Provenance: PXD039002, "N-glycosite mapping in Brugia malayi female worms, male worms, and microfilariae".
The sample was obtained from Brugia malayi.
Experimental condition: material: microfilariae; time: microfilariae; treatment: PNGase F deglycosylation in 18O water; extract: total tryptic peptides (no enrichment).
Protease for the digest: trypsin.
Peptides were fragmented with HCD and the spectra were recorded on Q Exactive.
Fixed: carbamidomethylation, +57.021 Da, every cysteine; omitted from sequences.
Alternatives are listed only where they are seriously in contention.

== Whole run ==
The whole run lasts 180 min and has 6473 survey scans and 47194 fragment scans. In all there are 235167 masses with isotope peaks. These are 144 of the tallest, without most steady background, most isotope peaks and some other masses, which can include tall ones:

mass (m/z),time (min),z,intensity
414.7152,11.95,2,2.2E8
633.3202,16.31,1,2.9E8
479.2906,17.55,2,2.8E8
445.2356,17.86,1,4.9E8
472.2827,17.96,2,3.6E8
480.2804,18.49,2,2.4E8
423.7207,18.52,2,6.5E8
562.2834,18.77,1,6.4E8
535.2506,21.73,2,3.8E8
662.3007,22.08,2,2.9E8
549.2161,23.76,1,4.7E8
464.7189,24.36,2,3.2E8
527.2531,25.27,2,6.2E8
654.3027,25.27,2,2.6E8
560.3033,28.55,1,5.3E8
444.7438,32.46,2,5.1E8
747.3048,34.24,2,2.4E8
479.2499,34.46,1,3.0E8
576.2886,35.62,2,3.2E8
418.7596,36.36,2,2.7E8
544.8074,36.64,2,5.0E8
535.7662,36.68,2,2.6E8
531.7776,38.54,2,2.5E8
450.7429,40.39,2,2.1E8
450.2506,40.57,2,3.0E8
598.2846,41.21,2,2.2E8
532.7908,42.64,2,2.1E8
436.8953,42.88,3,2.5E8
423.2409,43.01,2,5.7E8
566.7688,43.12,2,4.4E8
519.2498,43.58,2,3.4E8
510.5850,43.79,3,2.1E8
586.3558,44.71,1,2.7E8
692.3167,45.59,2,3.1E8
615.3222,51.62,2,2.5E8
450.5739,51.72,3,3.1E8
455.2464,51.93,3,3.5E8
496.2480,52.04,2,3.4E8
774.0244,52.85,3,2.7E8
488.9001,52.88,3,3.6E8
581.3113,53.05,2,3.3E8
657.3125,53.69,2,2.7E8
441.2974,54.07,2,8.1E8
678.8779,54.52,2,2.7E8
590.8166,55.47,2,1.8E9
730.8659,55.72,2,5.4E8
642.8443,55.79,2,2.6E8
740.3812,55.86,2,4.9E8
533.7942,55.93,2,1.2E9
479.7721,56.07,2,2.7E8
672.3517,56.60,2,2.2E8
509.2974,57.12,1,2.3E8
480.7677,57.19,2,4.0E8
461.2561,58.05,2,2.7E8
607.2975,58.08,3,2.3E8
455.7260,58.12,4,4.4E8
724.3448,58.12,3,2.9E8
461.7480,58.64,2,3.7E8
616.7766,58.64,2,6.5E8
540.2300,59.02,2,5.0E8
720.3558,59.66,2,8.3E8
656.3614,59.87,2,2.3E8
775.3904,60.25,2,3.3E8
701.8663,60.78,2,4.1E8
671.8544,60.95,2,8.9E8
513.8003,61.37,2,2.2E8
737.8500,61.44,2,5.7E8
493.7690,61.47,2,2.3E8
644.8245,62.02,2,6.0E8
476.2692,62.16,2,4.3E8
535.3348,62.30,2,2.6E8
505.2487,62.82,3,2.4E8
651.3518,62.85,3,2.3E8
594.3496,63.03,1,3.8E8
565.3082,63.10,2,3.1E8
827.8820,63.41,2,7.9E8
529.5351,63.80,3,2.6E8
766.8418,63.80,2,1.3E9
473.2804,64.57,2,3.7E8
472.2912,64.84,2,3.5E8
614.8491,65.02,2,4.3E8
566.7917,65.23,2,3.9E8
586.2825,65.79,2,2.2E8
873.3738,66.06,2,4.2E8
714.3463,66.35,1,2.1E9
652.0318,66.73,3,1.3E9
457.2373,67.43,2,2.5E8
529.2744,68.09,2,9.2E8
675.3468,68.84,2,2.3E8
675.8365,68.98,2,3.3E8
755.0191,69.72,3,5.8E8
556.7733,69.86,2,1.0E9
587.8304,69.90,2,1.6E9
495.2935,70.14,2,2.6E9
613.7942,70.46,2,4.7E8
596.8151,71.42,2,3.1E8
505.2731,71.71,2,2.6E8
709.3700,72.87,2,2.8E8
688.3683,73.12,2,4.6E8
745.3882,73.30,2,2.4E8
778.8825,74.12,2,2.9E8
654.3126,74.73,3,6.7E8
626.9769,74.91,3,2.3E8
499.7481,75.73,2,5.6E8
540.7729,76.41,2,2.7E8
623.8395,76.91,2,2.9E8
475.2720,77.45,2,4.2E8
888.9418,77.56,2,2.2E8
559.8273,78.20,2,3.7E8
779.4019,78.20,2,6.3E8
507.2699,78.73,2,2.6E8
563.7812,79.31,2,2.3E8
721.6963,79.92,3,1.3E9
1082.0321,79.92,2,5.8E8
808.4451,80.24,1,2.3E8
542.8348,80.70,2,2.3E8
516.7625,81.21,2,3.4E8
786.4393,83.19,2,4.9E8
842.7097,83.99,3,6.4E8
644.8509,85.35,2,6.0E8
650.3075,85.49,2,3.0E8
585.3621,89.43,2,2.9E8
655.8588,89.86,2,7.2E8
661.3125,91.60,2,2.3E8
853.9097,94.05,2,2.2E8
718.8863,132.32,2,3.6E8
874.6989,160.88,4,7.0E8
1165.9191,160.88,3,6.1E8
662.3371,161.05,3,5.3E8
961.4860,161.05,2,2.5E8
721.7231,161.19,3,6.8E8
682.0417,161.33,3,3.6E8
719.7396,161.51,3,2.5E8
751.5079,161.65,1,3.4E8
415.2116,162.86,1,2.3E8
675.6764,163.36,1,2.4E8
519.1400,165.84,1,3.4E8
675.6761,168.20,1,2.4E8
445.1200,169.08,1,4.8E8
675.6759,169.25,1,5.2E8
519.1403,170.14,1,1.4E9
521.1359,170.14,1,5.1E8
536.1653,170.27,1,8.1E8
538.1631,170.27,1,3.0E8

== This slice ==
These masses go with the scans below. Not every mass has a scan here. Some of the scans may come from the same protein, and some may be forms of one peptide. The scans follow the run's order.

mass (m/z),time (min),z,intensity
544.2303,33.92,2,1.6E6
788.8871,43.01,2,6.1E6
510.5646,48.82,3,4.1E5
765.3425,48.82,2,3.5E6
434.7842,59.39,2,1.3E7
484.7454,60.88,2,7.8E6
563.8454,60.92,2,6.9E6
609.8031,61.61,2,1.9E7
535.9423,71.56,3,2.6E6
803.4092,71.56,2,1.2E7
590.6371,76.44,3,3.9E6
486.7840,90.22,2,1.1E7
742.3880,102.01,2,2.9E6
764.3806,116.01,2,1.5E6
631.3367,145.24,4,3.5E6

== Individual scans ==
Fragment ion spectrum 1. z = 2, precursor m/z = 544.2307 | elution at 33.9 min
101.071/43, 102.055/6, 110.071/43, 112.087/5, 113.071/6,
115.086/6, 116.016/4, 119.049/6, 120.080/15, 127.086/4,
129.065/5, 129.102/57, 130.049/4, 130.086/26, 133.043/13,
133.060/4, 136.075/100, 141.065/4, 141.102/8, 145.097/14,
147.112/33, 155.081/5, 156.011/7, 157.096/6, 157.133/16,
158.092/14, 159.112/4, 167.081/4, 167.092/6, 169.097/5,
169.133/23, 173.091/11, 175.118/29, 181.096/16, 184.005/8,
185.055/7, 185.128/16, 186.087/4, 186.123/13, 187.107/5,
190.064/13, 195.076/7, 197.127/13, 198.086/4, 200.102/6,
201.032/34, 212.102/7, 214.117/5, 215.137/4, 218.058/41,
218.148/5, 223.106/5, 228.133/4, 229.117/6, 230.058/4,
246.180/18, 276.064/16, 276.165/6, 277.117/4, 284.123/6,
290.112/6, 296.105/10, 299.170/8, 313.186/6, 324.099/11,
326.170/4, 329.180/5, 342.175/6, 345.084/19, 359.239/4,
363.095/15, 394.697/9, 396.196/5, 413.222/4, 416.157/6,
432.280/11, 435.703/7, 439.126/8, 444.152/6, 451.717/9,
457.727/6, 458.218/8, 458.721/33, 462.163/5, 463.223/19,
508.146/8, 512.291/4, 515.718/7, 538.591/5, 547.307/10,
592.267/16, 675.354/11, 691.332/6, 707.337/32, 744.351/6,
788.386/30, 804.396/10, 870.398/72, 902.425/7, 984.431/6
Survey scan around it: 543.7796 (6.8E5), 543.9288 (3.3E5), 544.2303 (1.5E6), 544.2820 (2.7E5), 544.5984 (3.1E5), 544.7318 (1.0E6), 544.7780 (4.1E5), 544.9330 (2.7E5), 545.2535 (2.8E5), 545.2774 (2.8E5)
Best match: GCYCDSVVK (prob. 0.99)
Protein: Bm1202 (Bm1202, A0A0J9XNS3)
Fragment annotation: 136.08 = Y immonium; 870.40 = y7; 129.10 = y1-H2O; 218.06 = b2; 147.11 = y1; 707.34 = y6; 130.09 = y1-NH3; 345.08 = CDS-H2O internal; 246.18 = y2; 363.10 = CDS internal; 190.06 = a2; 133.04 = C(cam) immonium; 432.28 = y4; 547.31 = y5; 439.13 = YCD internal; 435.70 = y7++; 515.72 = y8++; 462.16 = CDSV internal

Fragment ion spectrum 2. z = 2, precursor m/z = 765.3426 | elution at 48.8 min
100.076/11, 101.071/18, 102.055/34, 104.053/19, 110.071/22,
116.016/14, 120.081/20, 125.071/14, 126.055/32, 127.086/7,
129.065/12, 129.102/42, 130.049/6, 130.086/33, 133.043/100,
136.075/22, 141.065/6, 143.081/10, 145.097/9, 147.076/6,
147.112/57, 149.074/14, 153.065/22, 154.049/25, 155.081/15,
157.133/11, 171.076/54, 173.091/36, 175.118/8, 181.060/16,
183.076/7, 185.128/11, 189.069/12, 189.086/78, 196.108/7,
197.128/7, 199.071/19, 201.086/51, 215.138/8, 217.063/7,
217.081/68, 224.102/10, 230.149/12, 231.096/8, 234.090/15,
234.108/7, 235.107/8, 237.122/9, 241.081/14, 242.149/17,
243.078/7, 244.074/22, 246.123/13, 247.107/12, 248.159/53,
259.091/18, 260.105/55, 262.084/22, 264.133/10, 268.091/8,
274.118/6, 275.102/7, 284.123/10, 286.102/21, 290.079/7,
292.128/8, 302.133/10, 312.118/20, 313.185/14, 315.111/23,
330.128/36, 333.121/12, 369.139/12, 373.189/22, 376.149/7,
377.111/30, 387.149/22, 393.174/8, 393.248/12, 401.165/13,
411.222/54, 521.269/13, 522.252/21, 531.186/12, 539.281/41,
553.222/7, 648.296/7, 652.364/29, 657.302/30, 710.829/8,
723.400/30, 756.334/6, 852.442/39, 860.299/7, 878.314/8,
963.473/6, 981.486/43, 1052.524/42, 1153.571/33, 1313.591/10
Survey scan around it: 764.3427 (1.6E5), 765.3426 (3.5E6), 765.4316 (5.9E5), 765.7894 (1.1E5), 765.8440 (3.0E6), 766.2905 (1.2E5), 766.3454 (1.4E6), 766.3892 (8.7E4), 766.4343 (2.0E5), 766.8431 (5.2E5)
Best match: SECTAEEAIQYTK (prob. 0.99)
Protein: Malic enzyme (Bma-men-1.1, A0A4E9FFV8)
Fragment annotation: 133.04 = C(cam) immonium; 189.09 = a2; 217.08 = b2; 147.11 = y1; 411.22 = y3; 248.16 = y2; 981.49 = y8; 1052.52 = y9; 129.10 = y1-H2O; 539.28 = y4; 852.44 = y7; 330.13 = AEE internal; 102.06 = E immonium; 130.09 = y1-NH3; 1153.57 = y10; 723.40 = y6; 657.30 = y11++; 377.11 = b3; 652.36 = y5; 315.11 = CTA-H2O internal; 136.08 = Y immonium; 522.25 = y4-NH3; 312.12 = AEE-H2O internal; 199.07 = b2-H2O; 101.07 = Q immonium; 313.19 = AIQ internal; 401.17 = AEEA internal; 521.27 = y4-H2O; 333.12 = CTA internal; 531.19 = b5-H2O; 230.15 = y2-H2O; 284.12 = TAE-H2O internal; 302.13 = TAE internal; 1313.59 = y11; 393.17 = QYT internal; 878.31 = b8; 648.30 = y11-H2O++; 860.30 = b8-H2O; 756.33 = p-H2O++; 963.47 = y8-H2O

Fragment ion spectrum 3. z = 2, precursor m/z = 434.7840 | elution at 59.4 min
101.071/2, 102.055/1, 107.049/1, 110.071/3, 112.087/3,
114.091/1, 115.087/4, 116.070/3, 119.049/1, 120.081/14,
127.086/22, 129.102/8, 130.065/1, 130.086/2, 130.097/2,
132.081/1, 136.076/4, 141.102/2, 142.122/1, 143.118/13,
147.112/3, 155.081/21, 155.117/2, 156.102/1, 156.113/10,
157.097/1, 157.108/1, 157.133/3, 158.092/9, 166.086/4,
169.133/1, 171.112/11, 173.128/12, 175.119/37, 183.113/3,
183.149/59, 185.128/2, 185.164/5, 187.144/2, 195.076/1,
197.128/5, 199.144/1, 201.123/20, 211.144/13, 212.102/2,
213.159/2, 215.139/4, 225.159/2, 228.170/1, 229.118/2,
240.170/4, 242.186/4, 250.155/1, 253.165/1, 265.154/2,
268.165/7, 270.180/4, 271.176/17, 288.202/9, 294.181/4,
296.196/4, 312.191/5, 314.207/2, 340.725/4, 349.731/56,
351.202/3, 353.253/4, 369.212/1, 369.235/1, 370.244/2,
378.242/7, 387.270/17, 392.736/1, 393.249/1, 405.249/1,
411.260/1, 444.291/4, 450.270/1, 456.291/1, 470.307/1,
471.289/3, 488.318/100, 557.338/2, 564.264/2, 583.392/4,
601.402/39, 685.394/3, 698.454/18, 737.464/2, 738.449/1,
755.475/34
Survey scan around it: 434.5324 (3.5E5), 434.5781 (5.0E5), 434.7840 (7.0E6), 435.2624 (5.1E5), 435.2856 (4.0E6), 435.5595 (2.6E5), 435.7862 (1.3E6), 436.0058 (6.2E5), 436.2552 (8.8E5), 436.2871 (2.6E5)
Best match: LGPITVIR (prob. 0.99)
Protein: Bm1202 (Bm1202, A0A0J9XNS3)
Fragment annotation: 488.32 = y4; 183.15 = PI-CO internal; 349.73 = y6++; 601.40 = y5; 175.12 = y1; 755.48 = y7; 127.09 = GP-CO internal; 155.08 = GP internal; 201.12 = TV internal; 698.45 = y6; 271.18 = y2-NH3; 387.27 = y3; 143.12 = a2; 211.14 = PI internal; 173.13 = TV-CO internal; 171.11 = b2; 158.09 = y1-NH3; 288.20 = y2; 268.17 = b3; 378.24 = y7++; 197.13 = IT-H2O internal; 185.16 = VI-CO internal; 312.19 = PIT internal; 340.73 = y6-H2O++; 215.14 = IT internal; 240.17 = a3; 296.20 = ITV-H2O internal; 294.18 = PIT-H2O internal; 583.39 = y5-H2O; 183.11 = TV-H2O internal; 112.09 = R-NH3 immonium; 471.29 = y4-NH3; 370.24 = y3-NH3; 213.16 = VI internal; 314.21 = ITV internal; 737.46 = y7-H2O; 187.14 = IT-CO internal; 738.45 = y7-NH3; 250.16 = b3-H2O; 157.11 = y1-H2O; 369.21 = GPIT internal; 411.26 = PITV internal; 369.24 = y7-H2O++; 470.31 = y4-H2O

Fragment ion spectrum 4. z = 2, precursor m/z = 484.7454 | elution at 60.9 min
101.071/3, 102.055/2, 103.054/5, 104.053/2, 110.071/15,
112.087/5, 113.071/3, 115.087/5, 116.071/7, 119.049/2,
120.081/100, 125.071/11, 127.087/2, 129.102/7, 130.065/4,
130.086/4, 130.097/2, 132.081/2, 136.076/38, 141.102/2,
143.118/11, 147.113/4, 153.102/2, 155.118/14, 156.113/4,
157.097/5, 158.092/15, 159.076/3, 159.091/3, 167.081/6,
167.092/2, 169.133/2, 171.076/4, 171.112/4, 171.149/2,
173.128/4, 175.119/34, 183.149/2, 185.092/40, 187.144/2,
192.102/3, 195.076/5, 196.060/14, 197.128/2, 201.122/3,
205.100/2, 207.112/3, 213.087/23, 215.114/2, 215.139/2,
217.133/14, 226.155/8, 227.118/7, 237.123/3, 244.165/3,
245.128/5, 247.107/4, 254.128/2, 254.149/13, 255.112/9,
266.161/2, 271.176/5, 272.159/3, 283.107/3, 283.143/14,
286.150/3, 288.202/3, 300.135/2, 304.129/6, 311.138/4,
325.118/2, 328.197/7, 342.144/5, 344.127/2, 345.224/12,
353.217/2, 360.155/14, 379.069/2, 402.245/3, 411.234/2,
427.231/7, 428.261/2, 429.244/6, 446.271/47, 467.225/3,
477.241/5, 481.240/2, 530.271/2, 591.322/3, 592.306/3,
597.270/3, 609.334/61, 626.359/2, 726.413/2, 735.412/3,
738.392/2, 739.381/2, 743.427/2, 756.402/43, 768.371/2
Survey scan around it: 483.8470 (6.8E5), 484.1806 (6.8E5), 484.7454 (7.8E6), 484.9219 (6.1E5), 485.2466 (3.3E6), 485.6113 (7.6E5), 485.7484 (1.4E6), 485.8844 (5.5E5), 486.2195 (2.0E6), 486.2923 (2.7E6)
Best match: DPFYTGLR (prob. 0.99)
Protein: Malic enzyme (Bma-men-1.1, A0A4E9FFV8)
Fragment annotation: 120.08 = F immonium; 609.33 = y5; 446.27 = y4; 756.40 = y6; 185.09 = a2; 136.08 = Y immonium; 175.12 = y1; 213.09 = b2; 158.09 = y1-NH3; 360.16 = b3; 283.14 = FY-CO internal; 217.13 = PF-CO internal; 254.15 = TGL-H2O internal; 345.22 = y3; 143.12 = GL-CO internal; 328.20 = y3-NH3; 427.23 = y7++; 429.24 = y4-NH3; 342.14 = b3-H2O; 271.18 = y2-NH3; 245.13 = PF internal; 112.09 = R-NH3 immonium; 195.08 = b2-H2O; 171.11 = GL internal; 311.14 = FY internal; 592.31 = y5-NH3; 591.32 = y5-H2O; 272.16 = TGL internal; 288.20 = y2; 159.08 = TG internal; 428.26 = y4-H2O; 739.38 = y6-NH3; 738.39 = y6-H2O

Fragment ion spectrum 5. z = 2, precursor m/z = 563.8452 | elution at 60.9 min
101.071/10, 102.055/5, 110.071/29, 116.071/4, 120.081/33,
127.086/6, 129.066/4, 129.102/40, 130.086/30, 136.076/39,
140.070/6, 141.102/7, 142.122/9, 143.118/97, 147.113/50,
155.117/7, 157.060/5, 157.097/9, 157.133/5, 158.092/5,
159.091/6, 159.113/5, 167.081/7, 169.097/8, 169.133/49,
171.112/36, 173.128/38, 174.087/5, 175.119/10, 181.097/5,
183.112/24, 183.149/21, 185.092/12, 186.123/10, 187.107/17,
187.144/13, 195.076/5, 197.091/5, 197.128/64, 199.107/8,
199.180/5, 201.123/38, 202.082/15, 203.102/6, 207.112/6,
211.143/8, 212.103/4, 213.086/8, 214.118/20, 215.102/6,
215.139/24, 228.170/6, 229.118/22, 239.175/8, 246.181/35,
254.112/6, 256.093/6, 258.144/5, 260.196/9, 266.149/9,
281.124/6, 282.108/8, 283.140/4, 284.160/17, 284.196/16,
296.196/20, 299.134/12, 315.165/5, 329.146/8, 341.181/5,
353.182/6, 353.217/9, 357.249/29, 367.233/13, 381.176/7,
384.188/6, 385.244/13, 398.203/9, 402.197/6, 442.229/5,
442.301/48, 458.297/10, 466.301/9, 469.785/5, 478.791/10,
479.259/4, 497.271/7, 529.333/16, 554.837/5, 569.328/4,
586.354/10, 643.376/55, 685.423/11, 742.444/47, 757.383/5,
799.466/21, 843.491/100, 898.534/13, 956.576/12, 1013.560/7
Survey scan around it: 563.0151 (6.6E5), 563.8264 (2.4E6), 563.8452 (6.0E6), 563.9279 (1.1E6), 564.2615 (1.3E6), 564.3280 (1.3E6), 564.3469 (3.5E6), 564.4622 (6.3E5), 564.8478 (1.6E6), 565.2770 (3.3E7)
Best match: GLITVNSPVVK (prob. 0.99)
Protein: Malic enzyme (Bma-men-1.1, A0A4E9FFV8)
Fragment annotation: 843.49 = y8; 143.12 = a2; 643.38 = y6; 147.11 = y1; 442.30 = y4; 742.44 = y7; 129.10 = y1-H2O; 171.11 = b2; 246.18 = y2; 130.09 = y1-NH3; 357.25 = a4; 296.20 = PVV internal; 284.16 = SPV internal; 284.20 = b3; 529.33 = y5; 385.24 = b4; 367.23 = b4-H2O; 956.58 = y9; 299.13 = NSP internal; 478.79 = y9++; 466.30 = b5-H2O; 266.15 = SPV-H2O internal; 398.20 = VNSP internal; 281.12 = NSP-H2O internal; 402.20 = TVNS internal; 228.17 = y2-H2O; 315.17 = TVN internal; 469.79 = y9-H2O++; 554.84 = p-H2O++

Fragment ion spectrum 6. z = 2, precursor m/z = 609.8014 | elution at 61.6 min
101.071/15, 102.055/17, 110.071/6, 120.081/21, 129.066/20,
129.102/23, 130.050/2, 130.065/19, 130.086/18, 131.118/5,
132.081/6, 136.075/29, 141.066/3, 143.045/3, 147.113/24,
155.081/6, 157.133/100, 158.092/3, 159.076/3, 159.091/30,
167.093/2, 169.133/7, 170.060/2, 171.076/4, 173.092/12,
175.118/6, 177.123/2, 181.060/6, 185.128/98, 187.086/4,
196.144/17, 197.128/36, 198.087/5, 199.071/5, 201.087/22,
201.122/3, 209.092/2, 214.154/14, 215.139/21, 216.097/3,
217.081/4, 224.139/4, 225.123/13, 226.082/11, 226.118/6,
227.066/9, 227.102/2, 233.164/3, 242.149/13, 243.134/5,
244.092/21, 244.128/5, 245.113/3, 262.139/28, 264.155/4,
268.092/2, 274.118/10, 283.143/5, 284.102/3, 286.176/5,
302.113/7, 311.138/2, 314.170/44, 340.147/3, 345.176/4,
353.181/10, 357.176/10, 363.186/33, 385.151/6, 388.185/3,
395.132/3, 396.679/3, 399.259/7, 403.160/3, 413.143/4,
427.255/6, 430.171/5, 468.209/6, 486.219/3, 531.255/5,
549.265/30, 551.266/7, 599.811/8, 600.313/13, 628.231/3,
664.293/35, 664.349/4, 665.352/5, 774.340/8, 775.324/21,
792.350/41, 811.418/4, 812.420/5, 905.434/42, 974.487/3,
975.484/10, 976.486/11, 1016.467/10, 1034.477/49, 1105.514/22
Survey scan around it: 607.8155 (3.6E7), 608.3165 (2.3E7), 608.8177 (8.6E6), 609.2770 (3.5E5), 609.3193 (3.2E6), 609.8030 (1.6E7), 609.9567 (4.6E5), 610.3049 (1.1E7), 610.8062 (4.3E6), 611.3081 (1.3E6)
Best match: LAEIQDWTDK (prob. 0.99)
Protein: Bm1202 (Bm1202, A0A0J9XNS3)
Fragment annotation: 157.13 = a2; 185.13 = b2; 1034.48 = y8; 314.17 = b3; 905.43 = y7; 792.35 = y6; 664.29 = y5; 363.19 = y3; 159.09 = W immonium; 549.27 = y4; 262.14 = y2; 147.11 = y1; 129.10 = y1-H2O; 201.09 = AE internal; 1105.51 = y9; 215.14 = EI-CO internal; 244.09 = QD internal; 775.32 = y6-NH3; 130.09 = y1-NH3; 102.06 = E immonium; 101.07 = Q immonium; 214.15 = IQ-CO internal; 225.12 = EI-H2O internal; 242.15 = IQ internal; 173.09 = AE-CO internal; 274.12 = DW-CO internal; 1016.47 = y8-H2O; 357.18 = IQD internal; 774.34 = y6-H2O; 302.11 = DW internal; 399.26 = a4; 427.26 = b4; 385.15 = DWT-H2O internal; 199.07 = TD-H2O internal; 430.17 = QDW internal; 244.13 = y2-H2O; 286.18 = a3; 531.26 = y4-H2O; 243.13 = EI internal; 345.18 = y3-H2O; 217.08 = TD internal; 396.68 = y6++; 216.10 = QD-CO internal; 403.16 = DWT internal; 245.11 = y2-NH3; 486.22 = EIQD internal

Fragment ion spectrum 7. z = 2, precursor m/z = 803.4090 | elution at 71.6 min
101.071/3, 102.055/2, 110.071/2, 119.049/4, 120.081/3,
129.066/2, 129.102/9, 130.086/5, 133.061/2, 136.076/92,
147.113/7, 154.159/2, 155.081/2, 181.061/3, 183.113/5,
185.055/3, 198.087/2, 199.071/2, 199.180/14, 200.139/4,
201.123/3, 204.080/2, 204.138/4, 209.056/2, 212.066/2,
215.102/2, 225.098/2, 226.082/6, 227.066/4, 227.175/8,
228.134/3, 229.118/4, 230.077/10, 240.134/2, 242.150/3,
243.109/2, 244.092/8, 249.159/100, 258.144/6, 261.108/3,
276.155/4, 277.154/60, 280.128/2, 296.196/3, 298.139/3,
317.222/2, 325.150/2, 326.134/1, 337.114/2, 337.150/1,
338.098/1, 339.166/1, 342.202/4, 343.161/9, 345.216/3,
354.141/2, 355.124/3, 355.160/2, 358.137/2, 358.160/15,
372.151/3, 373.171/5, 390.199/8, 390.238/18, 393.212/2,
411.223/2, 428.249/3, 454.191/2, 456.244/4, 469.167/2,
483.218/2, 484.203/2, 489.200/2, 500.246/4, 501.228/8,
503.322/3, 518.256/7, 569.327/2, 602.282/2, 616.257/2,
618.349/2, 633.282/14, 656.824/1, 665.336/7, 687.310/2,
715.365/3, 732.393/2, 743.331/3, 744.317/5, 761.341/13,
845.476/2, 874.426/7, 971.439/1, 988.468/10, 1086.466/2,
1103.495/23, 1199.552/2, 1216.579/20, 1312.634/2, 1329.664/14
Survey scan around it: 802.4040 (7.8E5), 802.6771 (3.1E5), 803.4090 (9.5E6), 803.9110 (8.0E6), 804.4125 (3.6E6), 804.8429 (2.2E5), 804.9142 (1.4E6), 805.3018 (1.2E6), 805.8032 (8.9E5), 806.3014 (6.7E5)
Best match: YIILDNLQDQNEK (prob. 0.99)
Protein: Malic enzyme (Bma-men-1.1, A0A4E9FFV8)
Fragment annotation: 249.16 = a2; 136.08 = Y immonium; 277.15 = b2; 1103.50 = y9; 1216.58 = y10; 390.24 = b3; 199.18 = II-CO internal; 1329.66 = y11; 633.28 = y5; 761.34 = y6; 988.47 = y8; 230.08 = DN internal; 343.16 = LDN internal; 129.10 = y1-H2O; 244.09 = QD internal; 390.20 = y3; 501.23 = y4-NH3; 227.18 = II internal; 874.43 = y7; 518.26 = y4; 147.11 = y1; 665.34 = y11++; 258.14 = y2-H2O; 744.32 = y6-NH3; 130.09 = y1-NH3; 373.17 = y3-NH3; 276.16 = y2; 229.12 = LD internal; 500.25 = y4-H2O; 342.20 = ILD internal; 456.24 = ILDN internal; 200.14 = NL-CO internal; 101.07 = Q immonium; 242.15 = LQ internal; 228.13 = NL internal; 715.37 = b6-NH3; 201.12 = LD-CO internal; 372.15 = QDQ internal; 503.32 = b4; 743.33 = y6-H2O; 616.26 = y5-NH3; 1199.55 = y10-NH3; 845.48 = b7; 102.06 = E immonium; 1086.47 = y9-NH3; 243.11 = QN internal; 618.35 = b5; 732.39 = b6; 358.14 = DQN internal; 656.82 = y11-NH3++; 971.44 = y8-NH3

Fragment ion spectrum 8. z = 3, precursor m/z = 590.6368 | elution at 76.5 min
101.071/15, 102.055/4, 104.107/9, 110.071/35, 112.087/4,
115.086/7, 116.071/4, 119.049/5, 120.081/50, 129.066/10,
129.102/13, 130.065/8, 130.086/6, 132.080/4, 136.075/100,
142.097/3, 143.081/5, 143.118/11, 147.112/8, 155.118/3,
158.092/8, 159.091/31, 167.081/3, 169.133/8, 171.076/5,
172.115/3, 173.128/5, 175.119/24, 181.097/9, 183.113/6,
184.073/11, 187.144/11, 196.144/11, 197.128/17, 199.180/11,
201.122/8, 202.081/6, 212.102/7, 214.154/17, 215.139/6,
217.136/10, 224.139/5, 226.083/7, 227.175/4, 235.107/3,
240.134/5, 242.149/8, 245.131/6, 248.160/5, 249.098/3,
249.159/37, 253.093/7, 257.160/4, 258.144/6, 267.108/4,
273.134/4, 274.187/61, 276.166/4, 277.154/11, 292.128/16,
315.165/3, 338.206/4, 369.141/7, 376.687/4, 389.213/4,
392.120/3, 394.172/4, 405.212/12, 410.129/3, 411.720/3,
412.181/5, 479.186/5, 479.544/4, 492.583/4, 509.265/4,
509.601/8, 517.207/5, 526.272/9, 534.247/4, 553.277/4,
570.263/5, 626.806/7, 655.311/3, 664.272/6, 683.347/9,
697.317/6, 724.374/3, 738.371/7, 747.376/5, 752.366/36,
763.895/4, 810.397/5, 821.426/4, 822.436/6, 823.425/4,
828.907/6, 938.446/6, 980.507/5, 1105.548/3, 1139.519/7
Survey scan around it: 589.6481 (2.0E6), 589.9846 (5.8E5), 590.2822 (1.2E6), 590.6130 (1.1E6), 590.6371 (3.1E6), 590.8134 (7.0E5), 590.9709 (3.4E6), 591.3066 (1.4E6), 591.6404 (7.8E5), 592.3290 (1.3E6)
Best match: IYQILSNWPEHDVR (prob. 0.99)
Protein: Malic enzyme (Bma-men-1.1, A0A4E9FFV8)
Fragment annotation: 136.08 = Y immonium; 274.19 = y2; 249.16 = a2; 752.37 = y6; 110.07 = H immonium; 159.09 = W immonium; 175.12 = y1; 214.15 = QI-CO internal; 292.13 = YQ internal; 101.07 = Q immonium; 405.21 = b3; 184.07 = SN-H2O internal; 199.18 = IL-CO internal; 277.15 = b2; 683.35 = y11++; 526.27 = y4; 158.09 = y1-NH3; 242.15 = QI internal; 201.12 = LS internal; 1139.52 = y9; 253.09 = HD internal; 626.81 = y10++; 738.37 = y12-H2O++; 938.45 = y7; 183.11 = LS-H2O internal; 202.08 = SN internal; 828.91 = y13++; 570.26 = y9++; 173.13 = LS-CO internal; 747.38 = y12++; 479.19 = PEHD internal; 389.21 = y3; 257.16 = y2-NH3; 227.18 = IL internal; 376.69 = y6++; 267.11 = EH internal; 112.09 = R-NH3 immonium; 102.06 = E immonium; 249.10 = EH-H2O internal; 315.17 = LSN internal; 655.31 = y5

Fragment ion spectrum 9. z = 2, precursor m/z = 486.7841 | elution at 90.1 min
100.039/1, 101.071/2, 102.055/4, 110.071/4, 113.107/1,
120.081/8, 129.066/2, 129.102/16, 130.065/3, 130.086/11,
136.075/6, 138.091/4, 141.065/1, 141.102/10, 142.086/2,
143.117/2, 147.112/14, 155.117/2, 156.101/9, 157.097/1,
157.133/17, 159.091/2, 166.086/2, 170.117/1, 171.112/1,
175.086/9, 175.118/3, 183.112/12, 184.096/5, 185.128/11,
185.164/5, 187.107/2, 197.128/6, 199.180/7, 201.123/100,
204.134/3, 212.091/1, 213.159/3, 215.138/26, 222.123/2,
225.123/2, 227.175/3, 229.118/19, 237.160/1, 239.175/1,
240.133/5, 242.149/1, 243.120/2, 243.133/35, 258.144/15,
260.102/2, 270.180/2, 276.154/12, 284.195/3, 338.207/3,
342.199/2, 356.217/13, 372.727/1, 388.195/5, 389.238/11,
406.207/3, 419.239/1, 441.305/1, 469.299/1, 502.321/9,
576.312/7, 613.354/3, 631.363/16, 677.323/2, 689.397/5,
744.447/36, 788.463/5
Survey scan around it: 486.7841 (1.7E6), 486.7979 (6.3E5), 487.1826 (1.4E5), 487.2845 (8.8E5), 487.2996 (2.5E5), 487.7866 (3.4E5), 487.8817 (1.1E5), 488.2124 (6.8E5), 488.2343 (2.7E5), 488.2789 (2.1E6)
Best match: DLLEIIEK (prob. 0.95)
Protein: Malic enzyme (Bma-men-1.1, A0A4E9FFV8)
Fragment annotation: 201.12 = a2; 744.45 = y6; 243.13 = LE internal; 215.14 = LE-CO internal; 229.12 = b2; 129.10 = y1-H2O; 631.36 = y5; 258.14 = y2-H2O; 147.11 = y1; 356.22 = LLE internal; 276.15 = y2; 130.09 = y1-NH3; 389.24 = y3; 502.32 = y4; 199.18 = LL-CO internal; 102.06 = E immonium; 613.35 = y5-H2O; 227.18 = LL internal; 338.21 = LLE-H2O internal; 342.20 = b3; 225.12 = LE-H2O internal; 372.73 = y6++; 469.30 = LLEI internal

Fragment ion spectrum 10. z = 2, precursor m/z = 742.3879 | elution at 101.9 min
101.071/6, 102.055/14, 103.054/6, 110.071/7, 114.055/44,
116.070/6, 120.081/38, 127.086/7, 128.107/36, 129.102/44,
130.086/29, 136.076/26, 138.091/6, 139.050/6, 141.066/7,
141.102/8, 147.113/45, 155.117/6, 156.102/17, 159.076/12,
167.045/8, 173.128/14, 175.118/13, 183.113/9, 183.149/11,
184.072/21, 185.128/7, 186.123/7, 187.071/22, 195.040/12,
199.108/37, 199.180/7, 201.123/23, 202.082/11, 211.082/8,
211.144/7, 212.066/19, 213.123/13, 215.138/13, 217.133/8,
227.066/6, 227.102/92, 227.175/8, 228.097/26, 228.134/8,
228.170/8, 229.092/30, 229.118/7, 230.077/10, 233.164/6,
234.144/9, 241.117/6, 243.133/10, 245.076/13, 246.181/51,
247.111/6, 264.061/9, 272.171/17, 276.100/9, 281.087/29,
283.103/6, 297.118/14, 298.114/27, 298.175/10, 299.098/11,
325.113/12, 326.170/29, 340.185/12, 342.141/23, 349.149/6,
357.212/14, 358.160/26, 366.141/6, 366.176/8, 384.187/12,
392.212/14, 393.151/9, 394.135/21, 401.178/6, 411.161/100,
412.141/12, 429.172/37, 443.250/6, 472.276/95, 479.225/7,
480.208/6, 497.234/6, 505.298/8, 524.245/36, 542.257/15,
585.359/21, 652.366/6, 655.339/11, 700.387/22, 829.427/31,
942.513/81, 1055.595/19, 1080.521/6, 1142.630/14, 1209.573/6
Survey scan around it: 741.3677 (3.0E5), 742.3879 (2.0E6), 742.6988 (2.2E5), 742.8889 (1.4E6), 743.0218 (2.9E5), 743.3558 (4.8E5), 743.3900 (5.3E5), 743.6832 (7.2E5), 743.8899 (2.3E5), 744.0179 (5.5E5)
Best match: [Acetyl]-ANNSILEDLPEVK (prob. 0.99)
Protein: Malic enzyme (Bma-men-1.1, A0A4E9FFV8)
Fragment annotation: 411.16 = b4-H2O; 472.28 = y4; 227.10 = PE internal; 942.51 = y8; 246.18 = y2; 147.11 = y1; 129.10 = y1-H2O; 114.06 = b1; 199.11 = PE-CO internal; 429.17 = b4; 524.25 = b5-H2O; 829.43 = y7; 229.09 = NN internal; 326.17 = DLP internal; 130.09 = y1-NH3; 228.10 = b2; 358.16 = LED internal; 201.12 = SI internal; 342.14 = b3; 700.39 = y6; 184.07 = NS-H2O internal; 585.36 = y5; 1055.60 = y9; 542.26 = b5; 102.06 = E immonium; 357.21 = y3-H2O; 1142.63 = y10; 173.13 = SI-CO internal; 245.08 = ED internal; 215.14 = LE-CO internal; 412.14 = b4-NH3; 340.19 = LPE internal; 325.11 = b3-NH3; 183.15 = LP-CO internal; 655.34 = b6; 202.08 = NS internal; 243.13 = LE internal; 183.11 = SI-H2O internal; 227.18 = IL internal; 228.17 = y2-H2O; 229.12 = DL internal; 199.18 = IL-CO internal; 211.14 = LP internal; 227.07 = ED-H2O internal; 401.18 = a4; 443.25 = SILE internal

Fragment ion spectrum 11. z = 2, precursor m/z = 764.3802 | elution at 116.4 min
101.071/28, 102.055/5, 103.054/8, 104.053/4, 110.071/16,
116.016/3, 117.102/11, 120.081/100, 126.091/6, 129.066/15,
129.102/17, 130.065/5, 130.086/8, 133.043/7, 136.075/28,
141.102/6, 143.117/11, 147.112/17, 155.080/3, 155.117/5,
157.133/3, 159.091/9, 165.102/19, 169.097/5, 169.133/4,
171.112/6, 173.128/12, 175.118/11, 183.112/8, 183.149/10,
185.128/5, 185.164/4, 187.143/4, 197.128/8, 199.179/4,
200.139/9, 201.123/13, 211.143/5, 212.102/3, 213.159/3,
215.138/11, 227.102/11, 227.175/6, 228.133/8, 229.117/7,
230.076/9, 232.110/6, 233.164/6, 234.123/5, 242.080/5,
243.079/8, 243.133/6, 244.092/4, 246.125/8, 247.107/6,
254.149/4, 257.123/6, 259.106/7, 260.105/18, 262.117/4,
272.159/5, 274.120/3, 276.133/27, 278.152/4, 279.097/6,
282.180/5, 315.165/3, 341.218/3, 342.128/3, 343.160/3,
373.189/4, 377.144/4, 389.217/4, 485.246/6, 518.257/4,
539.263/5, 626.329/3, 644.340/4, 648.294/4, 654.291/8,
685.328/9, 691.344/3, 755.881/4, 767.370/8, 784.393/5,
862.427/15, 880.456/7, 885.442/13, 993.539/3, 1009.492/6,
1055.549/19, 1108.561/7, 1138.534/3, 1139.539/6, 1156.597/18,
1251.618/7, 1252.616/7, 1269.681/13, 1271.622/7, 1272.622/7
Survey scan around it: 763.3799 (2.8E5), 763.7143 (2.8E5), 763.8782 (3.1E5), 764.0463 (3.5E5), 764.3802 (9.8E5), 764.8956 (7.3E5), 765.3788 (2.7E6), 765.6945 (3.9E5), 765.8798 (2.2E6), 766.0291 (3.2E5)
Best match: GAQYDLLIDNFMK (prob. 0.99)
Protein: Malic enzyme (Bma-men-1.1, A0A4E9FFV8)
Fragment annotation: 120.08 = F immonium; 136.08 = Y immonium; 101.07 = a2; 129.10 = y1-H2O; 147.11 = y1; 129.07 = b2; 654.29 = y5; 767.37 = y6; 130.09 = y1-NH3; 1108.56 = y9; 1272.62 = y10 isotope; 1271.62 = y10; 880.46 = y7; 257.12 = b3; 539.26 = y4; 104.05 = M immonium; 648.29 = b6; 278.15 = y2; 377.14 = DNF internal; 691.34 = y11-H2O++; 343.16 = IDN internal; 993.54 = y8
Probably co-isolated: VCLTGLTVAEYFR (2+, m/z 764.89): 175.12 = y1; 260.11 = b2; 373.19 = b3; 485.25 = y3; 644.34 = b6; 685.33 = y5; 784.39 = y6; 885.44 = y7; 1055.55 = y9; 1156.60 = y10; 1269.68 = y11

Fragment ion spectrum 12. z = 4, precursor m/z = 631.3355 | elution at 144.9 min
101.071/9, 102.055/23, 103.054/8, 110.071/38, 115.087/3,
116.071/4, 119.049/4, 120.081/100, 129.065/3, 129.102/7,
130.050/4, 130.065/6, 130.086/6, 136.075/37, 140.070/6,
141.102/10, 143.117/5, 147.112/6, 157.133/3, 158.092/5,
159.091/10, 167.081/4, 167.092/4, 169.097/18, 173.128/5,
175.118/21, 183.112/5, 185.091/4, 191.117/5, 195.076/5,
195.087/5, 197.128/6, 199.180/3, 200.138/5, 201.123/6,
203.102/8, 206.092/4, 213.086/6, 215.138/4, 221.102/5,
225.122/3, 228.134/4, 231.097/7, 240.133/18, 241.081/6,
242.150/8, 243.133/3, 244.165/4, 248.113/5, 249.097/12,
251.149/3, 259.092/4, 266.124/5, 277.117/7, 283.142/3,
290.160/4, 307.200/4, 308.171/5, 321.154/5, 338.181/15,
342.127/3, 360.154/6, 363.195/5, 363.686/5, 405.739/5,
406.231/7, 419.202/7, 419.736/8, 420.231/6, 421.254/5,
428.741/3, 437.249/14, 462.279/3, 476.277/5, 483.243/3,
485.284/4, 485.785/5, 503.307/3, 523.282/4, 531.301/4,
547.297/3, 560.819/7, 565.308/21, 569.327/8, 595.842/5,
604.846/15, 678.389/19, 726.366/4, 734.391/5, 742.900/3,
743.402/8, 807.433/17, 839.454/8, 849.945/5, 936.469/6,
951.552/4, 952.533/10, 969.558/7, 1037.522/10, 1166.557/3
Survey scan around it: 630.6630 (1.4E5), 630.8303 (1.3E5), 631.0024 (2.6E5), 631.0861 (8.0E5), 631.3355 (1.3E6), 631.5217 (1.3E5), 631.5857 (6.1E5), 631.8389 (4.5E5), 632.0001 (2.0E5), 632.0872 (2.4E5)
Best match: QHLGIHGLLPAAFETEELQVYR via the M+1 peak (prob. 0.99)
Protein: Malic enzyme (Bma-men-1.1, A0A4E9FFV8)
Fragment annotation: 120.08 = F immonium; 110.07 = H immonium; 136.08 = Y immonium; 102.06 = E immonium; 565.31 = y4; 175.12 = y1; 678.39 = y5; 240.13 = PAA internal; 169.10 = PA internal; 807.43 = y6; 338.18 = y2; 604.85 = b12++; 437.25 = y3; 249.10 = b2-NH3; 1037.52 = y8; 952.53 = b9-NH3; 141.10 = PA-CO internal; 101.07 = a1; 839.45 = b8-NH3; 743.40 = b14++ isotope; 203.10 = ET-CO internal; 569.33 = b11++; 242.15 = LQ internal; 419.74 = b8-H2O++; 969.56 = b9; 419.20 = b4-NH3; 277.12 = FE internal; 231.10 = ET internal; 560.82 = b11-NH3++; 213.09 = ET-H2O internal; 936.47 = y7; 241.08 = EE-H2O internal; 476.28 = b9-H2O++; 363.20 = b7-H2O++; 595.84 = b12-H2O++; 363.69 = b7-NH3++; 485.79 = b9++ isotope; 266.12 = b2; 421.25 = HLGI internal; 321.15 = y2-NH3; 200.14 = QV-CO internal; 248.11 = b2-H2O; 195.09 = HG internal; 734.39 = b14-NH3++; 308.17 = HLG internal; 158.09 = y1-NH3; 259.09 = EE internal; 485.28 = b9++; 228.13 = QV internal; 215.14 = EL-CO internal; 531.30 = b5-H2O; 167.09 = HG-CO internal; 951.55 = b9-H2O; 726.37 = b7-NH3; 243.13 = EL internal; 1166.56 = y9; 251.15 = HL internal; 742.90 = b14++; 225.12 = EL-H2O internal; 428.74 = b8++; 547.30 = y4-H2O

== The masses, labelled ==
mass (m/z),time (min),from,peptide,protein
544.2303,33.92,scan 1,GCYCDSVVK,Bm1202 (A0A0J9XNS3)
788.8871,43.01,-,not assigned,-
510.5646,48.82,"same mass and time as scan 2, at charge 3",SECTAEEAIQYTK,Bma-men-1.1
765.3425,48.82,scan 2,SECTAEEAIQYTK,Bma-men-1.1
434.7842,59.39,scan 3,LGPITVIR,Bm1202 (A0A0J9XNS3)
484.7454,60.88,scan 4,DPFYTGLR,Bma-men-1.1
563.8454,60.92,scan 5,GLITVNSPVVK,Bma-men-1.1
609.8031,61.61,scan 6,LAEIQDWTDK,Bm1202 (A0A0J9XNS3)
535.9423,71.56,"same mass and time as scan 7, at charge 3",YIILDNLQDQNEK,Bma-men-1.1
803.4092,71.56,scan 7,YIILDNLQDQNEK,Bma-men-1.1
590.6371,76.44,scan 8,IYQILSNWPEHDVR,Bma-men-1.1
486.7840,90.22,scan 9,DLLEIIEK,Bma-men-1.1
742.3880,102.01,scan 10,[Acetyl]-ANNSILEDLPEVK,Bma-men-1.1
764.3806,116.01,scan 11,GAQYDLLIDNFMK,Bma-men-1.1
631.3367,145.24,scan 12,QHLGIHGLLPAAFETEELQVYR via the M+1 peak,Bma-men-1.1

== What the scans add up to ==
- Scans 1, 3 and 6: 3 peptides of Bm1202 (Bm1202, A0A0J9XNS3). These scans cover residues 91-109 and 119-126 of its 145 residues.
- Scans 2, 4, 5, 7, 8, 9, 10, 11 and 12: 9 peptides of Malic enzyme (Bma-men-1.1, A0A4E9FFV8). These scans cover residues 2-14, 49-70, 85-97, 148-161, 220-227, 233-245, 353-363, 378-385 and 428-440 of its 592 residues.